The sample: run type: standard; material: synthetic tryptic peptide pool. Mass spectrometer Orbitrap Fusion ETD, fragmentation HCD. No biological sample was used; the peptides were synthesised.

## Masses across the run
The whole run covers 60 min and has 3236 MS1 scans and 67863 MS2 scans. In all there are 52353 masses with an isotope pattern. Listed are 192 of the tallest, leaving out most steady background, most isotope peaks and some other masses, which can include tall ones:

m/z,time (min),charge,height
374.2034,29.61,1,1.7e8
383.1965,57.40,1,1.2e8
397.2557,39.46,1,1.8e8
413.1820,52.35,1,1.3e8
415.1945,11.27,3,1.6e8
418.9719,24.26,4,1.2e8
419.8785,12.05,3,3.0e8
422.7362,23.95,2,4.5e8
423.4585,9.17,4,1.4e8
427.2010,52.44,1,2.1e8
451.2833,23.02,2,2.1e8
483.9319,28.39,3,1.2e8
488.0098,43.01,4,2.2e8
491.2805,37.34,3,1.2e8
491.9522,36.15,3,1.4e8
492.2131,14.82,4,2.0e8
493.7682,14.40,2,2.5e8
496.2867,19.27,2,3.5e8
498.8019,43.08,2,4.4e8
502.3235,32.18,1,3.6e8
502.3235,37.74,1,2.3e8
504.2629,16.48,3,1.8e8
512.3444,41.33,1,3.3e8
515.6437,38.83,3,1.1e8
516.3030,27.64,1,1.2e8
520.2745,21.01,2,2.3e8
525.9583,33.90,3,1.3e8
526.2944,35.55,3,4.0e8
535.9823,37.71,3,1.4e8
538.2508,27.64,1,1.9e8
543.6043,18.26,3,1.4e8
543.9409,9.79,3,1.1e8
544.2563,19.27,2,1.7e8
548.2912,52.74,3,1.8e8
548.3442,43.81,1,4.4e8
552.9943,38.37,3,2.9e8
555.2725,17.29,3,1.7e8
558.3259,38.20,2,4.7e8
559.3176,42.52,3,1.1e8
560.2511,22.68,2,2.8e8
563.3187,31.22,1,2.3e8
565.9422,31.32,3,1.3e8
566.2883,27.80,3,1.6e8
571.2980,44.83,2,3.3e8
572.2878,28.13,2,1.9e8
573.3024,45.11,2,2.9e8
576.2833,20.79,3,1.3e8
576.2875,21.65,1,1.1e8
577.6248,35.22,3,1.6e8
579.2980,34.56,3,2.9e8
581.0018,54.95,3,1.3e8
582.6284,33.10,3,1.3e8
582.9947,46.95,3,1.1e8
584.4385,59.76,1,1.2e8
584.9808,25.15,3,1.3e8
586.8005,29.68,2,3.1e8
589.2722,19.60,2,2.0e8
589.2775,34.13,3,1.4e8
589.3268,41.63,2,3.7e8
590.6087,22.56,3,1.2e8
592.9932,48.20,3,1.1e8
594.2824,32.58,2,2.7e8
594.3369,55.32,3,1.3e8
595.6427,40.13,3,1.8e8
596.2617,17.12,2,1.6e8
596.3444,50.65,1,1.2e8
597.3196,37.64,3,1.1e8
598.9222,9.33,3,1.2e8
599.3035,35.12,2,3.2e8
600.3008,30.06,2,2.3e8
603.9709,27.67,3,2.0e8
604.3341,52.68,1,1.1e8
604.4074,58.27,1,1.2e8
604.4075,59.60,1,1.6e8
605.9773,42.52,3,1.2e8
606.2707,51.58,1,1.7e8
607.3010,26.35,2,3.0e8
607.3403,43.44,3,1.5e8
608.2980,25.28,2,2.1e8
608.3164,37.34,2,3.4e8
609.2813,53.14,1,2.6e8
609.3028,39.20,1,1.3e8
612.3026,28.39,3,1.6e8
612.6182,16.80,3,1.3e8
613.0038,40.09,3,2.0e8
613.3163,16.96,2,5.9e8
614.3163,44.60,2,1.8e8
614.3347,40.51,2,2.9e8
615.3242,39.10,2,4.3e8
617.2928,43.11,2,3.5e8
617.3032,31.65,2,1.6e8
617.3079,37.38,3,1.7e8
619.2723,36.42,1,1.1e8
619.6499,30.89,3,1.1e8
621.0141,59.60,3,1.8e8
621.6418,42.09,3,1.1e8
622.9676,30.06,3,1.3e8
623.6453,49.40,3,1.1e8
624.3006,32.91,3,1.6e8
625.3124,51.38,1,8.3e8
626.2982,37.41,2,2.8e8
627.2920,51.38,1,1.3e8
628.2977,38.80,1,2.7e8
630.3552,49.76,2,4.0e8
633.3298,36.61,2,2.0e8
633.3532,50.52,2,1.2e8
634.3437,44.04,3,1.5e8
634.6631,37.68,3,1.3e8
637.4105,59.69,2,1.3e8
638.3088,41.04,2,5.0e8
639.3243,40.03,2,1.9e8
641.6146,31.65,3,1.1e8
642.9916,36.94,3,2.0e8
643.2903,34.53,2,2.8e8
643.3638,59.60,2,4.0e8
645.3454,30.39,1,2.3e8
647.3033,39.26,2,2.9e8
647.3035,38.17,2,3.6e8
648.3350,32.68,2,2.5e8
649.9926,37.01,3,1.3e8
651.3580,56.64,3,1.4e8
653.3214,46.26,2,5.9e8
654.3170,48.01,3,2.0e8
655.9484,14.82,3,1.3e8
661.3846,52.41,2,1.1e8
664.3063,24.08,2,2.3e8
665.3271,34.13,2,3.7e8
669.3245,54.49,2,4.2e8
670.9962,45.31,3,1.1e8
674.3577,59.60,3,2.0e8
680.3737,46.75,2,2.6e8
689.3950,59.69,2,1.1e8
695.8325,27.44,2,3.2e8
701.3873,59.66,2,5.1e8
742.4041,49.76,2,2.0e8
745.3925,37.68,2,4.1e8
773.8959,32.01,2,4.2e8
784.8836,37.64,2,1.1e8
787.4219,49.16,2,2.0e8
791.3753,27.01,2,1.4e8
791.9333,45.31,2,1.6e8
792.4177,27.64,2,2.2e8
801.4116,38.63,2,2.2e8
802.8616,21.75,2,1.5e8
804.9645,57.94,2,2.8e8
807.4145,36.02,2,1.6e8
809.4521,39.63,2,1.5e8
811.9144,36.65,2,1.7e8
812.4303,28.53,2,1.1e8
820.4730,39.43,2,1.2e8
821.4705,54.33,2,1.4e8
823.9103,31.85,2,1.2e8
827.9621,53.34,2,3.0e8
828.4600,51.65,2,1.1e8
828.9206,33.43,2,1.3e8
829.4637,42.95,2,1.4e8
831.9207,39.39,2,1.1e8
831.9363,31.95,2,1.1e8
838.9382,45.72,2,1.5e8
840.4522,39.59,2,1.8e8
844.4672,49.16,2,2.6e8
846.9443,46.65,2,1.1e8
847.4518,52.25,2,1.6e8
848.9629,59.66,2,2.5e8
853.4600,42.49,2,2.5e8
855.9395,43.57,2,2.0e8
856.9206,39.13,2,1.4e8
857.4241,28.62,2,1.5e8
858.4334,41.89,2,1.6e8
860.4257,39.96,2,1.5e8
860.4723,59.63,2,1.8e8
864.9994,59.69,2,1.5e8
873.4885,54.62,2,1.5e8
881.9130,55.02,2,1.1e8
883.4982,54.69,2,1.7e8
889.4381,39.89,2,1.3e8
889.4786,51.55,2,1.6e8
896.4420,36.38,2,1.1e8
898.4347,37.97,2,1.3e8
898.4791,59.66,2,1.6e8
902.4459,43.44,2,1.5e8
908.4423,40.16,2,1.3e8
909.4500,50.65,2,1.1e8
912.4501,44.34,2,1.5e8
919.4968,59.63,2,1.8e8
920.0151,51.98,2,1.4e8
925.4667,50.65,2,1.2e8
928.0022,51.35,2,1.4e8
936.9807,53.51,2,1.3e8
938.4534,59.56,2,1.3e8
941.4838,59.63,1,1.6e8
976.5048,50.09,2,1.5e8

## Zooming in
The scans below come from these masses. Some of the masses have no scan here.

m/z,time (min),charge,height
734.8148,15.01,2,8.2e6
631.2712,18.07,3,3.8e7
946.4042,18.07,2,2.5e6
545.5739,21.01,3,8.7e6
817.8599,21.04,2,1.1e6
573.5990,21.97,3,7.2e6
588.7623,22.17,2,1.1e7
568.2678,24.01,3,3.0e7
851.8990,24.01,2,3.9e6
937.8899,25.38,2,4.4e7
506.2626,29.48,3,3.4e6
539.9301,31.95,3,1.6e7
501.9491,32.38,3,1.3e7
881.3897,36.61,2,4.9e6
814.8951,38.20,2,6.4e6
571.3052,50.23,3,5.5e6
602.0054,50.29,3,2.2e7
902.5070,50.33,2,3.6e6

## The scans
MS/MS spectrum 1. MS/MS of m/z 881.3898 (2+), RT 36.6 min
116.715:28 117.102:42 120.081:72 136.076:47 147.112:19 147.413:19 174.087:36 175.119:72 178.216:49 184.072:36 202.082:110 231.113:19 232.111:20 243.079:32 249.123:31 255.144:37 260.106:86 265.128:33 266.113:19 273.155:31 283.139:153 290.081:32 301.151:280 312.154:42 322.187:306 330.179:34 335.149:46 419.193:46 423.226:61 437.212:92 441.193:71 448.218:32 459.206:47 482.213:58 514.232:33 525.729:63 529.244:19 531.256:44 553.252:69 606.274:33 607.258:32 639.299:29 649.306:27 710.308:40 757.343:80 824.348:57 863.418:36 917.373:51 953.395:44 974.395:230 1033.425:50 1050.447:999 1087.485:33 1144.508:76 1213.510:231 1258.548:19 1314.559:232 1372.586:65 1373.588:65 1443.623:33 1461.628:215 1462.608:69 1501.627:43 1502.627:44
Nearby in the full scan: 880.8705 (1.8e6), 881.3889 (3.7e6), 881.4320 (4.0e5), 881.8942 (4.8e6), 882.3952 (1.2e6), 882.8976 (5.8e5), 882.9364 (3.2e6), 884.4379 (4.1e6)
Fragment assignments: y1 +R 175.119, y2 +F 322.187, y3 +D 437.212, y6 +GTD 710.308, y7 +N 824.348, y8 +E 953.395, y9 +P 1050.447, y9++ 525.729, y10 +Y 1213.510, y10++ 607.258, y11 +T 1314.559, y12 +F 1461.628, b2 +NS 202.082, b3 +V 301.151, b4 +F 448.218, y9-NH3 1033.425, y12-H2O 1443.623, b2-H2O 184.072, b3-H2O 283.139, b5-H2O 531.256, a2 174.087, a3 273.155, internal FT-H2O 231.113, internal FT 249.123, immonium F 120.081, immonium Y 136.076, y12 13C 1462.608
Possible identities:
* NSVFTYPENGTDDFR | 99%

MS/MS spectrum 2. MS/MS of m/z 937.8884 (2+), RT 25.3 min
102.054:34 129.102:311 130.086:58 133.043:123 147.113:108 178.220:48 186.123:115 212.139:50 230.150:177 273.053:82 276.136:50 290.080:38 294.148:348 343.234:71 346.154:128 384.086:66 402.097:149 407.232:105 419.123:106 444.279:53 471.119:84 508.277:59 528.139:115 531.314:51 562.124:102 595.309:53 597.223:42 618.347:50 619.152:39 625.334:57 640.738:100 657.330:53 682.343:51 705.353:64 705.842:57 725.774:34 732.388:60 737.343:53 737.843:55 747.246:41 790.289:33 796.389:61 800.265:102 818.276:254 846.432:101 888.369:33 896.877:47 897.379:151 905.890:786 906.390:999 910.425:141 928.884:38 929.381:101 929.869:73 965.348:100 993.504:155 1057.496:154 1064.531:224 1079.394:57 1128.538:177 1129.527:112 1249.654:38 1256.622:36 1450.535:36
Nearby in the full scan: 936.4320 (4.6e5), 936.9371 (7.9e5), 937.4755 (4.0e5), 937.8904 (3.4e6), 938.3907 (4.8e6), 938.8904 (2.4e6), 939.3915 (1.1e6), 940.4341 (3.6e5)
Fragment assignments: y1 +K 147.113, y2 +M(ox) 294.148, y3 +L 407.232, y4 +T 508.277, y5 +S 595.309, y6 +S 682.343, y7 +N 796.389, y8 +N 910.425, y9 +F 1057.496, y10 +A 1128.538, y11 +K 1256.622, y12++ +G 657.330, y13++ +C(cam) 737.343, b2 +C(pyrocam)E 273.053, b3 +E 402.097, b4 +C(cam) 562.124, b5 +G 619.152, b6 +K 747.246, b7 +A 818.276, b8 +F 965.348, b9 +N 1079.394, b10++ +N 597.223, b11++ +S 640.738, y1-H2O 129.102, y1-NH3 130.086, y2-CH4SO 230.150, y2-H2O 276.136, y3-CH4SO 343.234, y4-CH4SO 444.279, y5-CH4SO 531.314, y6-CH4SO 618.347, y7-CH4SO 732.388, y8-CH4SO 846.432, y9-CH4SO 993.504, y10-CH4SO 1064.531, y12-CH4SO 1249.654, y12-CH4SO++ 625.334, y13-CH4SO++ 705.353, b3-H2O 384.086, b7-H2O 800.265, b13-H2O 1450.535, b13-H2O++ 725.774, a7 790.289, precursor-CH4SO++ 905.890, precursor-H2O++ 928.884, precursor-NH3++ 929.381, internal C(cam)GK 346.154, internal EEC(cam) 419.123, immonium E 102.054, immonium C(cam) 133.043, y13++ 13C 737.843, precursor-CH4SO++ 13C 906.390, precursor-NH3++ 13C 929.869, y10 13C 1129.527
Possible identities:
* C(pyrocam)EEC(cam)GKAFNNSSTLM(ox)K | 75%

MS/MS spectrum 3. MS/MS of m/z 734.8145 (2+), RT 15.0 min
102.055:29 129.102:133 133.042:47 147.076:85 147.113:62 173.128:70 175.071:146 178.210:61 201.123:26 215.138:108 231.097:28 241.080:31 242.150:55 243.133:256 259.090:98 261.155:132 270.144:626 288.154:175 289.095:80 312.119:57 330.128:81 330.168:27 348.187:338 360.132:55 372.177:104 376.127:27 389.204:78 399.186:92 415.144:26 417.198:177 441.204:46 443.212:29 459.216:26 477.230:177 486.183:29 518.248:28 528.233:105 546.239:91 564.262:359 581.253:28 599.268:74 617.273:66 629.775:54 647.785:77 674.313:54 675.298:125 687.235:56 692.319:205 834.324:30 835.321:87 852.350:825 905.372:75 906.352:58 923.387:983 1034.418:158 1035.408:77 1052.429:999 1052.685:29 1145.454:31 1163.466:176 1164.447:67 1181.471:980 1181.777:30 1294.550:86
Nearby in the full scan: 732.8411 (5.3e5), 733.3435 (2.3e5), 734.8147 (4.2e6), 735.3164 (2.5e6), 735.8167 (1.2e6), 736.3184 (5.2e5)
Fragment assignments: y1 +K 147.113, y2 +N 261.155, y3 +S 348.187, y4 +E 477.230, y5 +S 564.262, y6 +Q 692.319, y7 +C(cam) 852.350, y8 +A 923.387, y9 +E 1052.429, y10 +E 1181.471, y11 +I 1294.550, y11++ 647.785, b2 +SS 175.071, b3 +I 288.154, b4 +E 417.198, b5 +E 546.239, b6 +A 617.273, b8 +C(cam)Q 905.372, y1-H2O 129.102, y4-H2O 459.216, y6-H2O 674.313, y6-NH3 675.298, y7-NH3 835.321, y8-NH3 906.352, y9-H2O 1034.418, y9-NH3 1035.408, y10-H2O 1163.466, y10-NH3 1164.447, b3-H2O 270.144, b4-H2O 399.186, b5-H2O 528.233, b6-H2O 599.268, a2 147.076, a4 389.204, a5 518.248, internal SI-CO 173.128, internal SI 201.123, internal IE-CO 215.138, internal EE-CO 231.097, internal EE-H2O 241.080, internal IE 243.133, internal EE 259.090, internal C(cam)Q 289.095, internal EEA-H2O 312.119, internal EEA 330.128, internal SIE 330.168, internal AC(cam)Q 360.132, internal IEE 372.177, internal C(cam)QS 376.127, internal IEEA 443.212, immonium E 102.055, immonium C(cam) 133.042
Possible identities:
* SSIEEAC(cam)QSESNK | 99%

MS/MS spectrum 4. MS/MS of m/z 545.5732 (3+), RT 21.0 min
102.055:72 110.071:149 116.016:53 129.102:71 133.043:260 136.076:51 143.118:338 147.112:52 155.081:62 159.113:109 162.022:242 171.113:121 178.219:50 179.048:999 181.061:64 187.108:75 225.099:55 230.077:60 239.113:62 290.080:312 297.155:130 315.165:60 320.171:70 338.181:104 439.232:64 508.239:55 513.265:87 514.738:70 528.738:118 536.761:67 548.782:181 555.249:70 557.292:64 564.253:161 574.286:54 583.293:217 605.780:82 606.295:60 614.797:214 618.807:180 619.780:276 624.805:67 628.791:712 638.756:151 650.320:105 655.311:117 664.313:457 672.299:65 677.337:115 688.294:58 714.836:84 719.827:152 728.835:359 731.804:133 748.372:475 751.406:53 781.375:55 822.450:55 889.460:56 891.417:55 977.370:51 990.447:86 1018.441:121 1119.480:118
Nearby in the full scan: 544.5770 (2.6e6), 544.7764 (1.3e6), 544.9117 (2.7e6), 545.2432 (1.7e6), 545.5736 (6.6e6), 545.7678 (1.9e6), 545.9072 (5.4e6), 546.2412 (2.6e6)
Fragment assignments: y1 +C(cam) 179.048, b3 +LSH 338.181, b4 +T 439.232, b7 +GER 781.375, b9++ +PF 513.265, b10++ +A 548.782, b11++ +C(cam) 628.791, b12++ +A 664.313, b13++ +E 728.835, y2-H2O 290.080, b3-H2O 320.171, b11-H2O++ 619.780, b12-H2O++ 655.311, b13-H2O++ 719.827, internal SH 225.099, internal HT 239.113, immonium E 102.055, immonium H 110.071, immonium C(cam) 133.043
Possible identities:
* LSHTGERPFAC(cam)AEC(cam) | 99%

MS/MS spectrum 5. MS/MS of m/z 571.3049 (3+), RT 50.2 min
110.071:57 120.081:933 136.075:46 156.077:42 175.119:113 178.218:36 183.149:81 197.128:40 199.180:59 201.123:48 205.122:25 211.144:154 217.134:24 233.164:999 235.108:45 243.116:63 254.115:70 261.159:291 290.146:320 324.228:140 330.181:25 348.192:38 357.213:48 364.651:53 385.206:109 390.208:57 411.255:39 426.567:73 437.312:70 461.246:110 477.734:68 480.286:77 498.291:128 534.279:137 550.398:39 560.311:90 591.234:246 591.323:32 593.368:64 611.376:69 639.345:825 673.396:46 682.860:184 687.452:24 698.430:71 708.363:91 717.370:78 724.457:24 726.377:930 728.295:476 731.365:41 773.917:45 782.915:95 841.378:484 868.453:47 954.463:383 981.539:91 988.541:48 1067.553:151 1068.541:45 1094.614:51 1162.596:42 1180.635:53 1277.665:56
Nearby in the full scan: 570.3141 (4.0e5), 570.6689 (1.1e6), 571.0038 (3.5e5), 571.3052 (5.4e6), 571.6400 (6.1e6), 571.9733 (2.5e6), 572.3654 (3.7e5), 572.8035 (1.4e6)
Fragment assignments: y1 +R 175.119, y2 +D 290.146, y5 +GED 591.234, y6 +H 728.295, y6++ 364.651, y7 +L 841.378, y8 +I 954.463, y8++ 477.734, y9 +L 1067.553, y9++ 534.279, y10 +L 1180.635, y11++ +P 639.345, y12++ +S 682.860, y13++ +S 726.377, y14++ +L 782.915, b2 +FL 261.159, b3 +S 348.192, y13-H2O++ 717.370, y14-H2O++ 773.917, b3-H2O 330.181, a2 233.164, internal PL-CO 183.149, internal LS 201.123, internal PL 211.144, internal PLL 324.228, internal LSSP 385.206, internal SPLL 411.255, internal PLLI 437.312, internal PLLIL 550.398, internal PLLILH 687.452, immonium H 110.071, immonium F 120.081, y9 13C 1068.541
Possible identities:
* FLSSPLLILHGEDDR | 99%

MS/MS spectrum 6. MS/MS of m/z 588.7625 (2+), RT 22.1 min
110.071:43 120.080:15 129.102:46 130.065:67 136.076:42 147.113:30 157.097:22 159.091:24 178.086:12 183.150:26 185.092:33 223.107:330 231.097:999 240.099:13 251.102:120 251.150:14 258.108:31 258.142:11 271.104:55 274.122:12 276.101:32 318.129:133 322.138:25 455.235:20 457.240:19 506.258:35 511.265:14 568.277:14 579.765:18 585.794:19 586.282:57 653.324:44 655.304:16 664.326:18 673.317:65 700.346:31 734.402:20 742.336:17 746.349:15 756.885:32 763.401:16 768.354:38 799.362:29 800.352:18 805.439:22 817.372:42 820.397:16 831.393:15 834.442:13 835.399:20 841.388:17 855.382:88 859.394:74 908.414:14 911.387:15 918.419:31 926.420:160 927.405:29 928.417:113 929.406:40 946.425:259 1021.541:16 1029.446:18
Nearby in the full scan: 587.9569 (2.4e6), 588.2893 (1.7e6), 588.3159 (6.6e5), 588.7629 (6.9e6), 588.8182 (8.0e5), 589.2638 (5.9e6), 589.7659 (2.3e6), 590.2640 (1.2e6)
Fragment assignments: y2 +PD 231.097, y3 +S 318.129, b4 457.240, b5 +E 586.282, b6 +S 673.317, b7 +W 859.394, b8 +S 946.425, b5-H2O 568.277, b6-H2O 655.304, b7-H2O 841.388, b8-H2O 928.417, b8-NH3 929.406, a7 831.393, a8 918.419, internal SP-CO 157.097, internal SP 185.092, internal QE-H2O 240.099, internal QE 258.108, internal SW 274.122, immonium W 159.091
Possible identities:
* KQEAESWSPD | 99%

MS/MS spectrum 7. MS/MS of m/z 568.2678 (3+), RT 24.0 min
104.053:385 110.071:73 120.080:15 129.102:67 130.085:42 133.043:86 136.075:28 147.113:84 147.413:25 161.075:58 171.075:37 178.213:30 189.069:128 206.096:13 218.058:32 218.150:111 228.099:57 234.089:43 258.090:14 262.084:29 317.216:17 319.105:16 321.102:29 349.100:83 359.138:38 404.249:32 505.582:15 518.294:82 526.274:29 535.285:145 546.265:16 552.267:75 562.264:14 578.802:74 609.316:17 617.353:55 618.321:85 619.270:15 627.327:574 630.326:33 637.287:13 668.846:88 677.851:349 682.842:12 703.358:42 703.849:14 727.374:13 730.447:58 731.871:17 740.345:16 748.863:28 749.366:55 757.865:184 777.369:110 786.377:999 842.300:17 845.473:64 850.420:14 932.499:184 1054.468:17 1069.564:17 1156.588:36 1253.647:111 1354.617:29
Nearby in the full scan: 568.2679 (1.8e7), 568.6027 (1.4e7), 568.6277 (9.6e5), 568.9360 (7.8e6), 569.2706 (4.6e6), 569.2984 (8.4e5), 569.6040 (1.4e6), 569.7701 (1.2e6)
Fragment assignments: y1 +K 147.113, y2 +A 218.150, y3 +V 317.216, y4 +S 404.249, y5 +N 518.294, y7 +LV 730.447, y8 +D 845.473, y9 +S 932.499, y10 +H 1069.564, y10++ 535.285, y11 +S 1156.588, y11++ 578.802, y12 +P 1253.647, y12++ 627.327, y13++ +T 677.851, y14++ +C(cam) 757.865, y14+++ 505.582, y15++ +G 786.377, b2 +MG 189.069, b3 +C(cam) 349.100, y1-H2O 129.102, y1-NH3 130.085, y10-H2O++ 526.274, y12-H2O++ 618.321, y13-H2O++ 668.846, y14-H2O++ 748.863, y15-H2O++ 777.369, a2 161.075, a3 321.102, precursor-H2O+++ 562.264, internal GC(cam) 218.058, internal C(cam)T-CO 234.089, internal C(cam)T 262.084, internal GC(cam)T 319.105, internal C(cam)TP 359.138, internal PSHSDL 637.287, immonium M 104.053, immonium H 110.071, immonium C(cam) 133.043
Possible identities:
* MGC(cam)TPSHSDLVNSVAK | 99%

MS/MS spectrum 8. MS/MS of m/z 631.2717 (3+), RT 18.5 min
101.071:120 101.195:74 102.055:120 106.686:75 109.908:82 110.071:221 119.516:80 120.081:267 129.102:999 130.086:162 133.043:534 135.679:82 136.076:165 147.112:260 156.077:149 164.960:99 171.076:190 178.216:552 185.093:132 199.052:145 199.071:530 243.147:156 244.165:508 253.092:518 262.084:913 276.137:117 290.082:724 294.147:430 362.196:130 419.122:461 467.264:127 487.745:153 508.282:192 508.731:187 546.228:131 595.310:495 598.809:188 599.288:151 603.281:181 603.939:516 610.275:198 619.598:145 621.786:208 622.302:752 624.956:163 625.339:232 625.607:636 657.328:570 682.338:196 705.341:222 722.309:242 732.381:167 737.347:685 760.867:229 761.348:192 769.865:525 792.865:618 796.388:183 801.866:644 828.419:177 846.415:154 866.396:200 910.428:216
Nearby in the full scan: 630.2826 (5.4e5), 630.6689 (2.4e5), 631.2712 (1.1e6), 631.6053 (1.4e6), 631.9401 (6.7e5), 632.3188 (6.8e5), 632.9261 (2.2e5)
Fragment assignments: y1 +K 147.112, y2 +M(ox) 294.147, y4 +TL 508.282, y5 +S 595.310, y6 +S 682.338, y7 +N 796.388, y8 +N 910.428, y12++ 657.328, y13++ +C(cam) 737.347, y14++ +E 801.866, y15++ +E 866.396, b2 +C(cam)E 290.082, b3 +E 419.122, y1-H2O 129.102, y1-NH3 130.086, y2-H2O 276.137, y7-CH4SO 732.381, y13-CH4SO++ 705.341, y14-CH4SO++ 769.865, y14-H2O++ 792.865, a1 133.043, a2 262.084, immonium E 102.055, immonium F 120.081
Possible identities:
* C(cam)EEC(cam)GKAFNNSSTLM(ox)K | 99%

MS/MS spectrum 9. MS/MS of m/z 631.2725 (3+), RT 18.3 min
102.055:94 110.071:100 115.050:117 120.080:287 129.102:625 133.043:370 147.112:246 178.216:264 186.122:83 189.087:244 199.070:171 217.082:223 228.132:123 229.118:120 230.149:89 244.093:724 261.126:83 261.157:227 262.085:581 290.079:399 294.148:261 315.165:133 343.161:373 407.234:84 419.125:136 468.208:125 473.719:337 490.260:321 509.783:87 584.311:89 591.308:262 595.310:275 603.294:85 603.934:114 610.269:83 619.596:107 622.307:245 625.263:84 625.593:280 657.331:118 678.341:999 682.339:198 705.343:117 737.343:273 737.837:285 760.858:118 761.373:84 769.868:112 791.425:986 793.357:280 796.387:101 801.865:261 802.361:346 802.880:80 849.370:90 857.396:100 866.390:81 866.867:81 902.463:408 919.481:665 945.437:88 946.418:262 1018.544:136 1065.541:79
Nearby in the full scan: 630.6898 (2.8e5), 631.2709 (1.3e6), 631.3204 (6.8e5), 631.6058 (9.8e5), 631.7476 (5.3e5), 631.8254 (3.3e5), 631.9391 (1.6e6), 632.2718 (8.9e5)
Same precursor as scan 8 and at about the same time. Recurring here: scan 8's y2, y5, y6, y7, y12++, y13++, y14++ and y15++.
Fragment assignments: y1 +K 147.112, y2 +M(ox) 294.148, y3 +L 407.234, y5 +ST 595.310, y6 +S 682.339, y7 +N 796.387, y12++ 657.331, y13++ +C(cam) 737.343, y14++ +E 801.865, y15++ +E 866.390, b2 +C(cam)E 290.079, b3 +E 419.125, y1-H2O 129.102, y2-CH4SO 230.149, y4-H2O 490.260, y13-CH4SO++ 705.343, y14-CH4SO++ 769.868, y14-NH3++ 793.357, y15-H2O++ 857.396, a1 133.043, a2 262.085, precursor-H2O+++ 625.263, precursor-NH3+++ 625.593, immonium E 102.055, immonium F 120.080, y13++ 13C 737.837, y14++ 13C 802.361
Possible identities:
* C(cam)EEC(cam)GKAFNNSSTLM(ox)K | 99%

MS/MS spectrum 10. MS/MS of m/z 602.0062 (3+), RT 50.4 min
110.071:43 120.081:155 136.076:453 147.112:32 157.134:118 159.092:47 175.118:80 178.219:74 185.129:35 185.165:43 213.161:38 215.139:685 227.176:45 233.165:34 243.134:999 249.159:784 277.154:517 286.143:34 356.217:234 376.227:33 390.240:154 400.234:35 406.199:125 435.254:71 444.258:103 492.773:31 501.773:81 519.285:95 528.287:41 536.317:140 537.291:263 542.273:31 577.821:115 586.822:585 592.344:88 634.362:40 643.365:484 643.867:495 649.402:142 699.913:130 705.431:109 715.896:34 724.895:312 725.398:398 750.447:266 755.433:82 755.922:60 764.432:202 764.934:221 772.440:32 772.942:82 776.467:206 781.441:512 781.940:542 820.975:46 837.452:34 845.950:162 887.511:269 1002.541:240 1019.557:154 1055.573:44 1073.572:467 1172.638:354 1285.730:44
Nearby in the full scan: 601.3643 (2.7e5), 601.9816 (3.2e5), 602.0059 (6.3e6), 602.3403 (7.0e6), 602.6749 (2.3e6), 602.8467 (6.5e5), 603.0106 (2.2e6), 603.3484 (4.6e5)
Fragment assignments: y1 +R 175.118, y4 +FLT 536.317, y5 +L 649.402, y6 +T 750.447, y7 +H 887.511, y7++ 444.258, y8 +D 1002.541, y8++ 501.773, y9 +A 1073.572, y9++ 537.291, y10 +V 1172.638, y10++ 586.822, y11 +I 1285.730, y11++ 643.365, y12++ +Y 724.895, y13++ +L 781.441, y14++ +E 845.950, b2 +LE 243.134, b3 +L 356.217, b4 +Y 519.285, b13++ 764.934, y7-H2O++ 435.254, y8-H2O++ 492.773, y9-H2O 1055.573, y9-H2O++ 528.287, y10-H2O++ 577.821, y11-H2O++ 634.362, y12-H2O++ 715.896, y13-H2O++ 772.440, y14-NH3++ 837.452, b13-H2O++ 755.922, a2 215.139, internal IV-CO 185.165, internal IV 213.161, internal LY-CO 249.159, internal LY 277.154, internal VAD 286.143, internal YIV 376.227, internal LYI 390.240, internal ELY 406.199, immonium H 110.071, immonium F 120.081, immonium Y 136.076, y11++ 13C 643.867, y12++ 13C 725.398, y13++ 13C 781.940
Possible identities:
* LELYIVADHTLFLTR | 99%

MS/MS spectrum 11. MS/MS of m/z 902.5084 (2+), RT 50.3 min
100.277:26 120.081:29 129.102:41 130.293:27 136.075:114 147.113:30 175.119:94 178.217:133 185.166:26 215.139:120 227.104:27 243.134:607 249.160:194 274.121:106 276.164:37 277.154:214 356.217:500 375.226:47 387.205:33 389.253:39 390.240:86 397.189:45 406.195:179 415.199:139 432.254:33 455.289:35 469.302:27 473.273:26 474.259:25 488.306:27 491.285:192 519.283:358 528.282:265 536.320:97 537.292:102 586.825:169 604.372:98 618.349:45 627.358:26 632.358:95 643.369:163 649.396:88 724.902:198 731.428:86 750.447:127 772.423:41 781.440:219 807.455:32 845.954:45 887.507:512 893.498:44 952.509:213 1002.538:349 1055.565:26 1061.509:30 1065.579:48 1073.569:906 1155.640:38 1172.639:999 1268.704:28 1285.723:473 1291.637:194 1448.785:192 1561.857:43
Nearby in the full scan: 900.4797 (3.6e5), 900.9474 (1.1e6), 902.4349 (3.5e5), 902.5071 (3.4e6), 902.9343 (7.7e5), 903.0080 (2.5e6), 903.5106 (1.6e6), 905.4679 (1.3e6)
The same neutral mass as scan 10, at another charge and at about the same time. Recurring here: that scan's y9++, y10, y10++, y11, y11++, y12++, y13++ and y14++.
Fragment assignments: y1 +R 175.119, y2 +T 276.164, y3 +L 389.253, y4 +F 536.320, y5 +L 649.396, y6 +T 750.447, y7 +H 887.507, y8 +D 1002.538, y9 +A 1073.569, y9++ 537.292, y10 +V 1172.639, y10++ 586.825, y11 +I 1285.723, y11++ 643.369, y12 +Y 1448.785, y12++ 724.902, y13 +L 1561.857, y13++ 781.440, y14++ +E 845.954, b2 +LE 243.134, b3 +L 356.217, b4 +Y 519.283, b5 +I 632.358, b6 +V 731.428, b11 1268.704, y9-H2O 1055.565, y9-H2O++ 528.282, y13-H2O++ 772.423, a2 215.139, a4 491.285, a5 604.372, precursor-H2O++ 893.498, internal LY-CO 249.160, internal LY 277.154, internal LYI 390.240, internal ELY 406.195, immonium F 120.081, immonium Y 136.075
Possible identities:
* LELYIVADHTLFLTR | 99%

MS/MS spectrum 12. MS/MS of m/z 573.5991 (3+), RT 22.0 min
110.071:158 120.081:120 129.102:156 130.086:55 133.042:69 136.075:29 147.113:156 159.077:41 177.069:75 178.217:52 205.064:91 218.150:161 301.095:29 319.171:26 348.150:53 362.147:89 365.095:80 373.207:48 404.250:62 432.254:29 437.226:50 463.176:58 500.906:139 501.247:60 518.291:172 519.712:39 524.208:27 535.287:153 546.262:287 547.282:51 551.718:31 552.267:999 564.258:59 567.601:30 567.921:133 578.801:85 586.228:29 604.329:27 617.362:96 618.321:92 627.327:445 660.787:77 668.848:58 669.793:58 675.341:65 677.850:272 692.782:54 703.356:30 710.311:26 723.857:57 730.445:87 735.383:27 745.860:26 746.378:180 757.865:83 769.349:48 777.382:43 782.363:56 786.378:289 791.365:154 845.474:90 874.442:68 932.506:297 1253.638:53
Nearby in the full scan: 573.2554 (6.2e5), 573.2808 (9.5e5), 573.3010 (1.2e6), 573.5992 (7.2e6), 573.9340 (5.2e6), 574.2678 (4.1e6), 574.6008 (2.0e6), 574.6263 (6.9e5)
Compared with scan 7, the neutral mass is about 15.99 Da heavier. The peaks in common include scan 7's y9, y10++, y11++, y12, y12++, y13++, y14++ and y15++. Shifted by that mass: scan 7's b2 to 205.064, b3 to 365.095.
Fragment assignments: y1 +K 147.113, y2 +A 218.150, y4 +SV 404.250, y5 +N 518.291, y6 +V 617.362, y7 +L 730.445, y8 +D 845.474, y9 +S 932.506, y10++ +H 535.287, y11++ +S 578.801, y12 +P 1253.638, y12++ 627.327, y13++ +T 677.850, y14++ +C(cam) 757.865, y15++ +G 786.378, b2 +M(ox)G 205.064, b3 +C(cam) 365.095, b10++ 551.718, y1-H2O 129.102, y1-NH3 130.086, y12-H2O++ 618.321, y13-H2O++ 668.848, b3-CH4SO 301.095, b6-CH4SO 586.228, b13-H2O++ 692.782, a2 177.069, precursor-CH4SO+++ 552.267, precursor-H2O+++ 567.601, precursor-NH3+++ 567.921, internal PSHSD 524.208, immonium H 110.071, immonium C(cam) 133.042
Possible identities:
* M(ox)GC(cam)TPSHSDLVNSVAK | 99%

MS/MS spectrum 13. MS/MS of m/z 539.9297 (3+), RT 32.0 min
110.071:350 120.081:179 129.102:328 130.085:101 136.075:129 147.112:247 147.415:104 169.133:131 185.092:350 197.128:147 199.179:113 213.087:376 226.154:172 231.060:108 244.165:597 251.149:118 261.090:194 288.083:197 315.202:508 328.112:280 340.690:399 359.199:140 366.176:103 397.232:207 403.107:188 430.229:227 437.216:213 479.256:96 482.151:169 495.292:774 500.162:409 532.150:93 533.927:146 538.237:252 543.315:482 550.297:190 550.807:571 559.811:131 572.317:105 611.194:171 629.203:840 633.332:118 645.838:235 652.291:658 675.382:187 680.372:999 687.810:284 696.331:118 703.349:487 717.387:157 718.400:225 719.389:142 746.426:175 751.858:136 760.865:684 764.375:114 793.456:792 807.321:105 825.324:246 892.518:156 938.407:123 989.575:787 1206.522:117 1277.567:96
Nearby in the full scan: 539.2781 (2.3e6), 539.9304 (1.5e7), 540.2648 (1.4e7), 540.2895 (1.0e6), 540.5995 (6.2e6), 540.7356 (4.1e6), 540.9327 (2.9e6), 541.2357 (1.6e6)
Fragment assignments: y1 +K 147.112, y2 +P 244.165, y3 +A 315.202, y4 +D 430.229, y5 +L 543.315, y6 +H 680.372, y6++ 340.690, y7 +L 793.456, y7++ 397.232, y8 +V 892.518, y9 +P 989.575, y9++ 495.292, y10++ +E 559.811, y12++ +GD 645.838, y13++ +D 703.349, y14++ +D 760.865, b2 +PD 213.087, b3 +D 328.112, b5 +GD 500.162, b6 +E 629.203, b8 +PV 825.324, b9 +L 938.407, b10++ +H 538.237, b12++ +LD 652.291, b13++ +A 687.810, y1-H2O 129.102, y1-NH3 130.085, y2-H2O 226.154, y10-H2O++ 550.807, y14-H2O++ 751.858, b5-H2O 482.151, b6-H2O 611.194, b8-H2O 807.321, a2 185.092, precursor-H2O+++ 533.927, internal PV-CO 169.133, internal PV 197.128, internal DD 231.060, internal LH 251.149, internal DDG 288.083, internal HLD 366.176, internal DDGD 403.107, internal HLDA 437.216, internal LHLD 479.256, internal PVLHLD 675.382, immonium H 110.071
Possible identities:
* PDDGDEPVLHLDAPK | 99%

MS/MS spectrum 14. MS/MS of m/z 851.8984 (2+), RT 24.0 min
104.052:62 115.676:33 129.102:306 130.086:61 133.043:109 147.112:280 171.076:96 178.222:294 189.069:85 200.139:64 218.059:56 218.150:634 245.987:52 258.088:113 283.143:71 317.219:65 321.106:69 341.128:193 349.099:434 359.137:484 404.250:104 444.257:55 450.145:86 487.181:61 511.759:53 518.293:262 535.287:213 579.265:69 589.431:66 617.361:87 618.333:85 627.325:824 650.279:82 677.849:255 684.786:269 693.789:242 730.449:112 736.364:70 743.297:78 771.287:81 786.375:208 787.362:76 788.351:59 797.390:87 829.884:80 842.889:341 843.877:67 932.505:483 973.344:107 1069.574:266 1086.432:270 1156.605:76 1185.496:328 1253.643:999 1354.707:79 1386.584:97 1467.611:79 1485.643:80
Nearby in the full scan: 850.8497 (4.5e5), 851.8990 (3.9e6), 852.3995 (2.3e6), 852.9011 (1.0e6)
The same neutral mass as scan 7, in a different charge state and at about the same time. Recurring here: scan 7's y9, y10, y10++, y11, y12, y12++, y13++ and y15++.
Fragment assignments: y1 +K 147.112, y2 +A 218.150, y3 +V 317.219, y4 +S 404.250, y5 +N 518.293, y6 +V 617.361, y7 +L 730.449, y9 +SD 932.505, y10 +H 1069.574, y10++ 535.287, y11 +S 1156.605, y12 +P 1253.643, y12++ 627.325, y13 +T 1354.707, y13++ 677.849, y15++ +GC(cam) 786.375, b2 +MG 189.069, b3 +C(cam) 349.099, b4 +T 450.145, b7 +PSH 771.287, b9 +SD 973.344, b9++ 487.181, b10 +L 1086.432, b11 +V 1185.496, b12++ +N 650.279, b13 +S 1386.584, b13++ 693.789, b14 +V 1485.643, y1-H2O 129.102, y1-NH3 130.086, y2-H2O 200.139, y12-H2O++ 618.333, b13-H2O++ 684.786, b14-H2O 1467.611, a3 321.106, a7 743.297, precursor-H2O++ 842.889, internal GC(cam) 218.059, internal C(cam)TP-H2O 341.128, internal C(cam)TP 359.137, immonium M 104.052, immonium C(cam) 133.043
Possible identities:
* MGC(cam)TPSHSDLVNSVAK | 99%

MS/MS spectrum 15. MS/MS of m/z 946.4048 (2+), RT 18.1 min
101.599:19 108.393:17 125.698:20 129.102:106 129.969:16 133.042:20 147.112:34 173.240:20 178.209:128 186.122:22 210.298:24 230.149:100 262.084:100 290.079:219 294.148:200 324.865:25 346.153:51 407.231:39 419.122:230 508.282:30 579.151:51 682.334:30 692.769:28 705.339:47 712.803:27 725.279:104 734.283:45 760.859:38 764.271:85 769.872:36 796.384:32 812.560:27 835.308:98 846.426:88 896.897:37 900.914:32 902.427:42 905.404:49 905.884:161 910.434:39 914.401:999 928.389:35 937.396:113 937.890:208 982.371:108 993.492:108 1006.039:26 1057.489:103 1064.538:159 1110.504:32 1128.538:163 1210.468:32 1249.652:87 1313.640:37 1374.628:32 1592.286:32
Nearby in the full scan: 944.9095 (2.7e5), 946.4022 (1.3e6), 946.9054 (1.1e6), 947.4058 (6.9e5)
Same neutral mass as scan 9, at another charge and at about the same time. Recurring here: that scan's b2, b3, y1, y2, y3, y6 and y7.
Fragment assignments: y1 +K 147.112, y2 +M(ox) 294.148, y3 +L 407.231, y4 +T 508.282, y6 +SS 682.334, y7 +N 796.384, y8 +N 910.434, y9 +F 1057.489, y10 +A 1128.538, y12 +GK 1313.640, b2 +C(cam)E 290.079, b3 +E 419.122, b4 +C(cam) 579.151, b6 +GK 764.271, b7 +A 835.308, b8 +F 982.371, b10 +NN 1210.468, b12++ +SS 692.769, y1-H2O 129.102, y2-CH4SO 230.149, y8-CH4SO 846.426, y9-CH4SO 993.492, y10-CH4SO 1064.538, y10-H2O 1110.504, y12-CH4SO 1249.652, b13-H2O++ 734.283, a1 133.042, a2 262.084, precursor-CH4SO++ 914.401, precursor-H2O++ 937.396, precursor-NH3++ 937.890, internal GK 186.122, internal C(cam)GK 346.153
Possible identities:
* C(cam)EEC(cam)GKAFNNSSTLM(ox)K | 99%

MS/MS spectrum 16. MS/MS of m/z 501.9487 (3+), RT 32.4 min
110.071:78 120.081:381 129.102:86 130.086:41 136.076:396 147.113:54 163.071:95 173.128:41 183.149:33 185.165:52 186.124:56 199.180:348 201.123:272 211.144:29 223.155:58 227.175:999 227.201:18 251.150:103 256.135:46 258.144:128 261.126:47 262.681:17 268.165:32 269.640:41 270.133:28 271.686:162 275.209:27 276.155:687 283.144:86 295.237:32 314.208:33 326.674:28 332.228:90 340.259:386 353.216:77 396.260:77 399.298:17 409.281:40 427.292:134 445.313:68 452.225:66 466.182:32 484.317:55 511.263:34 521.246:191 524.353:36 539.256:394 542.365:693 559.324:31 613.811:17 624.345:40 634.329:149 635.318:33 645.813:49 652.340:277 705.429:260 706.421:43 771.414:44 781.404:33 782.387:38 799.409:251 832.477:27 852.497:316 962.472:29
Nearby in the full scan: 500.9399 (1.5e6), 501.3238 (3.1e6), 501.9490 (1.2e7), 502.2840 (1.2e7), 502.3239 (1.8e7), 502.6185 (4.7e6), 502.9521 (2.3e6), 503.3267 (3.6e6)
Fragment assignments: y1 +K 147.113, y2 +K 275.209, y3 +G 332.228, y4 +L 445.313, y5 +P 542.365, y5++ 271.686, y6 +Y 705.429, y6++ 353.216, y7 +F 852.497, b2 +HI 251.150, b4 +SN 452.225, b5 +S 539.256, b5++ 270.133, b6 +L 652.340, b6++ 326.674, b7 +F 799.409, b8 +Y 962.472, y1-H2O 129.102, y1-NH3 130.086, b5-H2O 521.246, b5-H2O++ 261.126, b6-H2O 634.329, b6-NH3 635.318, b7-H2O 781.404, b7-NH3 782.387, a5 511.263, a6 624.345, a7 771.414, internal IS-CO 173.128, internal PL-CO 183.149, internal GK 186.124, internal IS 201.123, internal PL 211.144, internal PLG 268.165, internal PLGK 396.260, immonium H 110.071, immonium F 120.081, immonium Y 136.076, y6 13C 706.421
Possible identities:
* HISNSLFYPLGKK | 99%

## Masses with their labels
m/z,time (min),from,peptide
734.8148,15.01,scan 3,SSIEEAC(cam)QSESNK
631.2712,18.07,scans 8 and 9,C(cam)EEC(cam)GKAFNNSSTLM(ox)K
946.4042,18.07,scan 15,C(cam)EEC(cam)GKAFNNSSTLM(ox)K
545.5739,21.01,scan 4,LSHTGERPFAC(cam)AEC(cam)
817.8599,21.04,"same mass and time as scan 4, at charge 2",LSHTGERPFAC(cam)AEC(cam)
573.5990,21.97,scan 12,M(ox)GC(cam)TPSHSDLVNSVAK
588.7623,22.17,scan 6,KQEAESWSPD
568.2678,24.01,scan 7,MGC(cam)TPSHSDLVNSVAK
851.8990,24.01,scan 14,MGC(cam)TPSHSDLVNSVAK
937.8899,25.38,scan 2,C(pyrocam)EEC(cam)GKAFNNSSTLM(ox)K (uncertain)
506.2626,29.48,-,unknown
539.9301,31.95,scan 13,PDDGDEPVLHLDAPK
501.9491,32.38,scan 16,HISNSLFYPLGKK
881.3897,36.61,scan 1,NSVFTYPENGTDDFR
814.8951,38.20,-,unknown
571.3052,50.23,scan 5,FLSSPLLILHGEDDR
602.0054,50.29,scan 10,LELYIVADHTLFLTR
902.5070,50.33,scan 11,LELYIVADHTLFLTR